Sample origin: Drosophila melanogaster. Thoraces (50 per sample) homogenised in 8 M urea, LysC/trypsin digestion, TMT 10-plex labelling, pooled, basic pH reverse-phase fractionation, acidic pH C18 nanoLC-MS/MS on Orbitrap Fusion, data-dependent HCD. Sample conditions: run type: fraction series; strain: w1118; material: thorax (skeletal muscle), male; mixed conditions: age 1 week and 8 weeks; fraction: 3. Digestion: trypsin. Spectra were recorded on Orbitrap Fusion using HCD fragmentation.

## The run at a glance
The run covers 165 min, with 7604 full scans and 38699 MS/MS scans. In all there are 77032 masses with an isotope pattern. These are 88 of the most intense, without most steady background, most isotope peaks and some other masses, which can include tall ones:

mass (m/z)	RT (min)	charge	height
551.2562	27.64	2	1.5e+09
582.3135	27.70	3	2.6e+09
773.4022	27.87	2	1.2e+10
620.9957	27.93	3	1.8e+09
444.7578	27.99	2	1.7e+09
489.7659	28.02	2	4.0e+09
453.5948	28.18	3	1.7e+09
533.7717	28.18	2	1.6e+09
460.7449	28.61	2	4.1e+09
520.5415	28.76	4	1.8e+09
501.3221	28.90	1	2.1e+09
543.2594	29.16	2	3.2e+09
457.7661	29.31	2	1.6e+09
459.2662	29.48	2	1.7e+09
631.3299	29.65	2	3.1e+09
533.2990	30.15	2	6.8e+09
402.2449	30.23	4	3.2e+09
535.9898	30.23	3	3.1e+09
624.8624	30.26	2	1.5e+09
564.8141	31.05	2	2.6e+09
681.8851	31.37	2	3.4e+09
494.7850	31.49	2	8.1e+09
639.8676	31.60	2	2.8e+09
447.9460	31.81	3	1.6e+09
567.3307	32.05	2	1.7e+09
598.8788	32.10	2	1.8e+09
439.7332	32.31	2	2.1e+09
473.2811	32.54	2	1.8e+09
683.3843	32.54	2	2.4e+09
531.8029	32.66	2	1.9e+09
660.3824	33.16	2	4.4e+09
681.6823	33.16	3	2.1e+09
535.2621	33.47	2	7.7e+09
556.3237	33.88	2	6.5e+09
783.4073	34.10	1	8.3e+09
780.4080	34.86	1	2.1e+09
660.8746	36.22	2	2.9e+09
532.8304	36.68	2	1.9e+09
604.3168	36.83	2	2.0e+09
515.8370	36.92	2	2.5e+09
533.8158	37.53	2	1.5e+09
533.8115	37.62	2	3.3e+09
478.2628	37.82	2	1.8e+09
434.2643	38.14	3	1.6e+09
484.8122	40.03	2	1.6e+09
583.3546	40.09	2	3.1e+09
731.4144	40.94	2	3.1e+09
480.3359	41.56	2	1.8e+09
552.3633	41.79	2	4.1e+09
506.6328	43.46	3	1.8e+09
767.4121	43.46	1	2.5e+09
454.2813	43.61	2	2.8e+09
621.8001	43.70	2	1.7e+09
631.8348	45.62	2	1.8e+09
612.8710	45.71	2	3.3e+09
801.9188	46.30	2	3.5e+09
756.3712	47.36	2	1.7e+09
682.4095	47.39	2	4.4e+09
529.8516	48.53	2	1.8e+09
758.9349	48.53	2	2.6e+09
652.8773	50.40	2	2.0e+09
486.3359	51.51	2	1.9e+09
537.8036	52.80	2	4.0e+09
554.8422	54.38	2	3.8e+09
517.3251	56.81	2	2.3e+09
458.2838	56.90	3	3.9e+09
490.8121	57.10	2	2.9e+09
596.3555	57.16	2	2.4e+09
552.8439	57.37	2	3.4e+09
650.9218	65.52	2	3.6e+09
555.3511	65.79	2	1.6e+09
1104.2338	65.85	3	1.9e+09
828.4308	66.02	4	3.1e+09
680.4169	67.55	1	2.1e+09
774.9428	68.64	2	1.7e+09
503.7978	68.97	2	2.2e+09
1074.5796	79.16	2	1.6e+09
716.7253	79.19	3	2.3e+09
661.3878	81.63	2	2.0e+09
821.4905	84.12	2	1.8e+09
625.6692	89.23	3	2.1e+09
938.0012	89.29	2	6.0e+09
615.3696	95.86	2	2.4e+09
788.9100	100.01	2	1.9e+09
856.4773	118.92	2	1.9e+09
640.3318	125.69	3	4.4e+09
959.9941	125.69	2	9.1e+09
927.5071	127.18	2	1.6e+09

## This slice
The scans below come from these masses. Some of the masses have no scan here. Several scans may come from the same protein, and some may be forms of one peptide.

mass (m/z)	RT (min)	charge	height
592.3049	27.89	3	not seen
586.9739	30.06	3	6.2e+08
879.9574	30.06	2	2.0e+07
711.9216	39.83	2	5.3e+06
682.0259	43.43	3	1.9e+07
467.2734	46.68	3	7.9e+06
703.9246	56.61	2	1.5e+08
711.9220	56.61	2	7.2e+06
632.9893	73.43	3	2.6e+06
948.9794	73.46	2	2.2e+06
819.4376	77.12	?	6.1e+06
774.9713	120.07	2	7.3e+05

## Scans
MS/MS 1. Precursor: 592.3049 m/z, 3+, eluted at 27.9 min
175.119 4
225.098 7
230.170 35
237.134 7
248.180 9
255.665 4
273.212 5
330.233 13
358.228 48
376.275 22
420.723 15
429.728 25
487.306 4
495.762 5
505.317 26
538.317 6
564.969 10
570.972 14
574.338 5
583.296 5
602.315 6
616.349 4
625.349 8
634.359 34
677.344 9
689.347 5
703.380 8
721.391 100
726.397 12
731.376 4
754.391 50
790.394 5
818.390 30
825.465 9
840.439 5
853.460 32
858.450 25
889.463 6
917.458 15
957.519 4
Leading candidate: [TMT6plex]-QPM[Oxidation]SEVHSEEK[TMT6plex]
Conf.: 99%
Annotated peaks: internal-HS 225.098 | tag ion 230.170 | internal-VH 237.134 | a1 330.233 | b1 358.228 | y1 376.275 | y5-18(2+) 420.723 | y5(2+) 429.728 | y2-18 487.306 | y2 505.317 | b3-64 538.317 | p-64(3+) 570.972 | b3 602.315 | y3-18 616.349 | b4-64 625.349 | y3 634.359 | b4 689.347 | y4-18 703.380 | y4 721.391 | b5-64 754.391 | a5 790.394 | b5 818.390 | y5-18 840.439 | b6-64 853.460 | y5 858.450 | a6 889.463 | b6 917.458 | y6 957.519

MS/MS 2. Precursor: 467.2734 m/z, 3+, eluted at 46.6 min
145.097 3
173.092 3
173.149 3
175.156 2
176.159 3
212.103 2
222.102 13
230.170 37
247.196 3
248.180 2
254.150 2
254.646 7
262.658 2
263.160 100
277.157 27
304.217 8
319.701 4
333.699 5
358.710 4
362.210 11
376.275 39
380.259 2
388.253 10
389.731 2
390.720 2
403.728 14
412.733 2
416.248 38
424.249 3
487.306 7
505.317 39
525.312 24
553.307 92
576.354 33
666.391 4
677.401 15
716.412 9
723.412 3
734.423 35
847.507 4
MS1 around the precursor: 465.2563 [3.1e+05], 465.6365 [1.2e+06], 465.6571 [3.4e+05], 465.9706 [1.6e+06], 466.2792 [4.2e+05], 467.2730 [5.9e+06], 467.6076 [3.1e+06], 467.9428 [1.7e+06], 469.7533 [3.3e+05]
Leading candidate: [TMT6plex]-WHLGTAEK[TMT6plex]
Conf.: 99%
Annotated peaks: internal-TA-28 145.097 | internal-TA 173.092 | tag ion 230.170 | b2(2+) 277.157 | b3(2+) 333.699 | y5-18(2+) 358.710 | b4(2+) 362.210 | y1 376.275 | a1 388.253 | b5-18(2+) 403.728 | b5(2+) 412.733 | b1 416.248 | y2-18 487.306 | y2 505.317 | a2 525.312 | b2 553.307 | y3 576.354 | b3 666.391 | y4 677.401 | y5-18 716.412 | b4 723.412 | y5 734.423 | y6 847.507

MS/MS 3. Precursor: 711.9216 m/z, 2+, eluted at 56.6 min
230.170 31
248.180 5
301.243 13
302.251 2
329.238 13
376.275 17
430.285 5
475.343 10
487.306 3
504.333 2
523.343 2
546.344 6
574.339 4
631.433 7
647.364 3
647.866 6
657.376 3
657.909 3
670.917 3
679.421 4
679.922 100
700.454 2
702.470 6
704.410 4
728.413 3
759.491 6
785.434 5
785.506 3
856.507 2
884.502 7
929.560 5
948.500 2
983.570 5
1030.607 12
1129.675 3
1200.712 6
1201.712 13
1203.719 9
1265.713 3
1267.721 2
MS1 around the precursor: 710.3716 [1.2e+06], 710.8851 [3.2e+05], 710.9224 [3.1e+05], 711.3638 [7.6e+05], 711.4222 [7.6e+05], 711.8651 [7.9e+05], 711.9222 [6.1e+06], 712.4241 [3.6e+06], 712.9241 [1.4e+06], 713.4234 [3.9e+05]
Leading candidate: [TMT6plex]-VTGSM[Oxidation]AGVVK[TMT6plex]
Conf.: 99%
Annotated peaks: tag ion 230.170 | a1 301.243 | b1 329.238 | y1 376.275 | b2 430.285 | y2 475.343 | b3 487.306 | a4 546.344 | b4 574.339 | y4 631.433 | b5-64 657.376 | p-64(2+) 679.922 | y5 702.470 | b6-64 728.413 | b7-64 785.434 | y6-64 785.506 | b8-64 884.502 | y8-64 929.560 | b8 948.500 | b9-64 983.570 | y9-64 1030.607

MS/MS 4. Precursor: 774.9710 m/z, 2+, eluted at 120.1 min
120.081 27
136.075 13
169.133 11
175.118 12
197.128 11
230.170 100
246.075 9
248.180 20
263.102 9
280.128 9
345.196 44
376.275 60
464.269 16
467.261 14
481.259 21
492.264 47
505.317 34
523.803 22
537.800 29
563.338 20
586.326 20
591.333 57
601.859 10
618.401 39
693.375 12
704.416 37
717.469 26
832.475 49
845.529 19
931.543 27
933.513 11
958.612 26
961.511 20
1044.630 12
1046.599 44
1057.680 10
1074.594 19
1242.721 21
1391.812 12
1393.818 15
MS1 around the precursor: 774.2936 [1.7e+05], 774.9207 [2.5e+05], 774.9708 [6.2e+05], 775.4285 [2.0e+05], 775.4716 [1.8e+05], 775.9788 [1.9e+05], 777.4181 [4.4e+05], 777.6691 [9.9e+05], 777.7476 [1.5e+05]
Leading candidate: [TMT6plex]-DFVLQVLEK[TMT6plex]
Conf.: 99%
Annotated peaks: immonium F 120.081 | tag ion 230.170 | b1 345.196 | y1 376.275 | a2 464.269 | b2 492.264 | y2 505.317 | a3 563.338 | b3 591.333 | y3 618.401 | b4 704.416 | y4 717.469 | b5 832.475 | y5 845.529 | b6 931.543 | y6 958.612 | b7 1044.630 | y7 1057.680

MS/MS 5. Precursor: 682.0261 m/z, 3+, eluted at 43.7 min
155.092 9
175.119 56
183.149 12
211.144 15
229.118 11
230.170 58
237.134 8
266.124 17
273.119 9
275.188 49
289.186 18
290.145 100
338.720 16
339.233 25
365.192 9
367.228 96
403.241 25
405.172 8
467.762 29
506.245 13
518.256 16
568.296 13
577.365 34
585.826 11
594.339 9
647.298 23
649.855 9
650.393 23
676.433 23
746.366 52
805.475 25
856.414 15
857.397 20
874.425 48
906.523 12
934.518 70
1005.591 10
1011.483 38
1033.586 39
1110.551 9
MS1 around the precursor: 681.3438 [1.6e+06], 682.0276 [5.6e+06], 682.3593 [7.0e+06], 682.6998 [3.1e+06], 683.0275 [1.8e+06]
Leading candidate: [TMT6plex]-HPLVEEVHQVEIDDR
Conf.: 99%
Annotated peaks: y1 175.119 | internal-PL-28 183.149 | internal-PL 211.144 | internal-VE 229.118 | tag ion 230.170 | internal-VH 237.134 | internal-HQ 266.124 | y2-17 273.119 | b3(2+) 289.186 | y2 290.145 | b4(2+) 338.720 | a1 339.233 | internal-VHQ 365.192 | b1 367.228 | b5(2+) 403.241 | y3 405.172 | b6(2+) 467.762 | y8(2+) 506.245 | y4 518.256 | internal-PLVEE 568.296 | b3 577.365 | b8(2+) 585.826 | y5 647.298 | b9(2+) 649.855 | b4 676.433 | y6 746.366 | b5 805.475 | y7-18 856.414 | y7-17 857.397 | y7 874.425 | a6 906.523 | b6 934.518 | a7 1005.591 | y8 1011.483 | b7 1033.586 | y9 1110.551

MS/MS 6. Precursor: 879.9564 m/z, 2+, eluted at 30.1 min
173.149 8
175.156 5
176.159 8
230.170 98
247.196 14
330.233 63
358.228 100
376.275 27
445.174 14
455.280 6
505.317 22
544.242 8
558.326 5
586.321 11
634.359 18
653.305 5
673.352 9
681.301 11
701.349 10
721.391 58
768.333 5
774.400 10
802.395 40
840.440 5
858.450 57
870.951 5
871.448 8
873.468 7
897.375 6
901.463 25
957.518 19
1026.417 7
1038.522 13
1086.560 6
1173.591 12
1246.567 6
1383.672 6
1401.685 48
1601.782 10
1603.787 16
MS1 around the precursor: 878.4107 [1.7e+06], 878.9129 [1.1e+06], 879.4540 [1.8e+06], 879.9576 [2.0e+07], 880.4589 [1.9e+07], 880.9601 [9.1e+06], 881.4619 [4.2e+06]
Against scan 1, this peptide measures about 15.99 Da lighter. Recurring here: that scan's b1, y1, y2, y3, y4, y5 and y6. Moved by the same mass: scan 1's b3 to 586.321, b4 to 673.352, b5 to 802.395, b6 to 901.463.
Leading candidate: [TMT6plex]-QPMSEVHSEEK[TMT6plex]
Conf.: 99%
Annotated peaks: tag ion 230.170 | a1 330.233 | b1 358.228 | y1 376.275 | internal-PMSE 445.174 | b2 455.280 | y2 505.317 | internal-PMSEV 544.242 | a3 558.326 | b3 586.321 | y3 634.359 | b4 673.352 | internal-PMSEVH 681.301 | y10(2+) 701.349 | y4 721.391 | a5 774.400 | b5 802.395 | y5-18 840.440 | y5 858.450 | p-18(2+) 870.951 | p-17(2+) 871.448 | a6 873.468 | b6 901.463 | y6 957.518 | b7 1038.522 | y7 1086.560 | y8 1173.591 | y10-18 1383.672 | y10 1401.685

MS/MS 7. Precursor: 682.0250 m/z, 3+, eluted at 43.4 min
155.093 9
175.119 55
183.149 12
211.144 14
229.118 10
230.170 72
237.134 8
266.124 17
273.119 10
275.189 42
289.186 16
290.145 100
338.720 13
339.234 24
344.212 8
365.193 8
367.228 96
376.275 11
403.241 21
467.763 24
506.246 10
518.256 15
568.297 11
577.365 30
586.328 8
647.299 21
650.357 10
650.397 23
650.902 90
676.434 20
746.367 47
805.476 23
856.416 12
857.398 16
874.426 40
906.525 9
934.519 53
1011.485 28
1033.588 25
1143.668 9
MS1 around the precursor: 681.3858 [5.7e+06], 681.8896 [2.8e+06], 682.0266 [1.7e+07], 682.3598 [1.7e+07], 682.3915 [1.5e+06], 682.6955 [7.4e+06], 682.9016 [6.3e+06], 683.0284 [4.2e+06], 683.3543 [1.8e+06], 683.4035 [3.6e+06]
The same precursor as scan 5 and at about the same time. Shared peaks include scan 5's y1, y2, y4, y5, y6, y7, y8 and y8(2+).
Leading candidate: [TMT6plex]-HPLVEEVHQVEIDDR
Conf.: 99%
Annotated peaks: y1 175.119 | internal-PL-28 183.149 | internal-PL 211.144 | internal-VE 229.118 | tag ion 230.170 | internal-VH 237.134 | internal-HQ 266.124 | y2-17 273.119 | b3(2+) 289.186 | y2 290.145 | b4(2+) 338.720 | a1 339.234 | internal-VHQ 365.193 | b1 367.228 | b5(2+) 403.241 | b6(2+) 467.763 | y8(2+) 506.246 | y4 518.256 | internal-PLVEE 568.297 | b3 577.365 | y5 647.299 | b4 676.434 | y6 746.367 | b5 805.476 | y7-18 856.416 | y7-17 857.398 | y7 874.426 | a6 906.525 | b6 934.519 | y8 1011.485 | b7 1033.588

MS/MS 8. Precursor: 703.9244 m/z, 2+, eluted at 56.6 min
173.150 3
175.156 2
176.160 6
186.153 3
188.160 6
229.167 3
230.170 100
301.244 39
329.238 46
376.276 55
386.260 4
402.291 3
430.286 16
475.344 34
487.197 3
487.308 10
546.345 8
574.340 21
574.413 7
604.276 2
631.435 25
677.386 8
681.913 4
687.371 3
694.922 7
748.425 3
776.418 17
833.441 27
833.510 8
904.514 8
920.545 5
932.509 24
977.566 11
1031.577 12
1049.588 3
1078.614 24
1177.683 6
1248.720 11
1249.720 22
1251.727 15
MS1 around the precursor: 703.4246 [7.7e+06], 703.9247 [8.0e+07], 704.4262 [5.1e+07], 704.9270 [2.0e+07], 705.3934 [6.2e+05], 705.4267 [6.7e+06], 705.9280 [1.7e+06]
Relative to scan 3, this peptide measures about 15.99 Da lighter. Shared peaks include scan 3's b1, b2, b3, b4, y1, y2 and y4. Shifted by that mass: that scan's b8 to 932.509.
Leading candidate: [TMT6plex]-VTGSMAGVVK[TMT6plex]
Conf.: 99%
Annotated peaks: tag ion 230.170 | a1 301.244 | b1 329.238 | y1 376.276 | a2 402.291 | b2 430.286 | y2 475.344 | b3 487.308 | a4 546.345 | b4 574.340 | y3 574.413 | y4 631.435 | b5-18 687.371 | p-18(2+) 694.922 | a6 748.425 | b6 776.418 | b7 833.441 | y6 833.510 | a8 904.514 | y7 920.545 | b8 932.509 | y8 977.566 | b9 1031.577 | y9 1078.614

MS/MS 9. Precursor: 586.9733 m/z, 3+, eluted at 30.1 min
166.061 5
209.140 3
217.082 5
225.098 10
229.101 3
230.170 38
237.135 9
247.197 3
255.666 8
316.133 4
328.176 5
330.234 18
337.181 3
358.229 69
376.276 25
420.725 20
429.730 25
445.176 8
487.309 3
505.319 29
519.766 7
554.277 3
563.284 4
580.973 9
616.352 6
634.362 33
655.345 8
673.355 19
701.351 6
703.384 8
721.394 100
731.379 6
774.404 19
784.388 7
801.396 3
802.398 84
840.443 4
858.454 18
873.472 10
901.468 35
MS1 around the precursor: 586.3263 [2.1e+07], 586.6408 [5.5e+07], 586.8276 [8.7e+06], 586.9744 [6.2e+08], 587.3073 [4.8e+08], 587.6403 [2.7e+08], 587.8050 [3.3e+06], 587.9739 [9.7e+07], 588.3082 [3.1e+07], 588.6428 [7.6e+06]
Same neutral mass as scan 6, at another charge and at about the same time. Recurring here: that scan's b5, b6, y1, y2, y3, y4, y5 and y10(2+).
Leading candidate: [TMT6plex]-QPMSEVHSEEK[TMT6plex]
Conf.: 99%
Annotated peaks: internal-VH-28 209.140 | internal-SE 217.082 | internal-HS 225.098 | internal-PM 229.101 | tag ion 230.170 | internal-VH 237.135 | internal-PMS 316.133 | a1 330.234 | b1 358.229 | y1 376.276 | y5-18(2+) 420.725 | y5(2+) 429.730 | internal-PMSE 445.176 | y2-18 487.309 | y2 505.319 | b7(2+) 519.766 | b8-18(2+) 554.277 | b8(2+) 563.284 | p-18(3+) 580.973 | y3-18 616.352 | y3 634.362 | b4-18 655.345 | b4 673.355 | y10(2+) 701.351 | y4-18 703.384 | y4 721.394 | a5 774.404 | b5-18 784.388 | b5 802.398 | y5-18 840.443 | y5 858.454 | a6 873.472 | b6 901.468

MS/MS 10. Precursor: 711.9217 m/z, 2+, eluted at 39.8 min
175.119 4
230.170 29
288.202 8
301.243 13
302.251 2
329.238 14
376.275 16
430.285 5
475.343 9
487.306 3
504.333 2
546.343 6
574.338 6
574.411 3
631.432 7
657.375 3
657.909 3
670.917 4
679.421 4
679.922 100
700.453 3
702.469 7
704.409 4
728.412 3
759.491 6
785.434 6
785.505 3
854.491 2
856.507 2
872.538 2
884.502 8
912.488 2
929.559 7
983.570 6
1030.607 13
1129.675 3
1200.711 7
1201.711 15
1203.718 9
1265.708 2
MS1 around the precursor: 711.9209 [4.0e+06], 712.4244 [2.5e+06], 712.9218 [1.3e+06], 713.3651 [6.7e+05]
Same precursor as scan 3, but 17 min earlier. Shared peaks include scan 3's b1, b2, b3, b4, y1, y2, y4 and y5.
Leading candidate: [TMT6plex]-VTGSM[Oxidation]AGVVK[TMT6plex]
Conf.: 99%
Annotated peaks: tag ion 230.170 | a1 301.243 | b1 329.238 | y1 376.275 | b2 430.285 | y2 475.343 | b3 487.306 | a4 546.343 | b4 574.338 | y3 574.411 | y4 631.432 | b5-64 657.375 | p-64(2+) 679.922 | y5 702.469 | b6-64 728.412 | b7-64 785.434 | y6-64 785.505 | y7-64 872.538 | b8-64 884.502 | y8-64 929.559 | b9-64 983.570 | y9-64 1030.607

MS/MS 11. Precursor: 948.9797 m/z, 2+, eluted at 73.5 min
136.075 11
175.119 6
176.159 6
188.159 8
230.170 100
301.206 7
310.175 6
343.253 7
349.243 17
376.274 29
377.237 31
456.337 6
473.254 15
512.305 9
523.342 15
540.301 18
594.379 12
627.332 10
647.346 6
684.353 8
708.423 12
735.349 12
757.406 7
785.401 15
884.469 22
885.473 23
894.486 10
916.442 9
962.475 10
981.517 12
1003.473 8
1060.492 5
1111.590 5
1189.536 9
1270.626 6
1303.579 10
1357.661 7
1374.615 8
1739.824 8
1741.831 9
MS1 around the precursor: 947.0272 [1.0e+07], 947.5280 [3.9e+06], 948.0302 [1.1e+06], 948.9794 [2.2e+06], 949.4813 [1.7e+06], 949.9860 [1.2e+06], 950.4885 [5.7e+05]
Leading candidate: [TMT6plex]-FYSGTMSGENAFK[TMT6plex]
Conf.: 99%
Annotated peaks: immonium Y 136.075 | tag ion 230.170 | a1 349.243 | y1 376.274 | b1 377.237 | a2 512.305 | y2 523.342 | b2 540.301 | y3 594.379 | b3 627.332 | b4 684.353 | y4 708.423 | a5 757.406 | b5 785.401 | y6 894.486 | b6 916.442 | y7 981.517 | b7 1003.473 | b8 1060.492 | b9 1189.536 | y10 1270.626 | b10 1303.579 | y11 1357.661 | b11 1374.615

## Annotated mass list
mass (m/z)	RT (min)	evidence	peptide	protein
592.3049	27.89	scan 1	[TMT6plex]-QPM[Oxidation]SEVHSEEK[TMT6plex]	Zasp67
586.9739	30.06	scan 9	[TMT6plex]-QPMSEVHSEEK[TMT6plex]	Zasp67
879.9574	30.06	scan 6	[TMT6plex]-QPMSEVHSEEK[TMT6plex]	Zasp67
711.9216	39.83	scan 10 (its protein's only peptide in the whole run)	[TMT6plex]-VTGSM[Oxidation]AGVVK[TMT6plex]	Chmp1 (rests on one peptide)
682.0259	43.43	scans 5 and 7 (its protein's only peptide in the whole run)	[TMT6plex]-HPLVEEVHQVEIDDR	SpdS (rests on one peptide)
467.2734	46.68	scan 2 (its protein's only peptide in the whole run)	[TMT6plex]-WHLGTAEK[TMT6plex]	Cbs (rests on one peptide)
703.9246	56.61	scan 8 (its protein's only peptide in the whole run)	[TMT6plex]-VTGSMAGVVK[TMT6plex]	Chmp1 (rests on one peptide)
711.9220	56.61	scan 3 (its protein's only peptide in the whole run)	[TMT6plex]-VTGSM[Oxidation]AGVVK[TMT6plex]	Chmp1 (rests on one peptide)
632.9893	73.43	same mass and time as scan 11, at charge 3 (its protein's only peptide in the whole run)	[TMT6plex]-FYSGTMSGENAFK[TMT6plex]	wat (rests on one peptide)
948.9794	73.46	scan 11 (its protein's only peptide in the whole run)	[TMT6plex]-FYSGTMSGENAFK[TMT6plex]	wat (rests on one peptide)
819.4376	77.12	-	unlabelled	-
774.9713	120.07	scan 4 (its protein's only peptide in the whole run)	[TMT6plex]-DFVLQVLEK[TMT6plex]	HERC2 (rests on one peptide)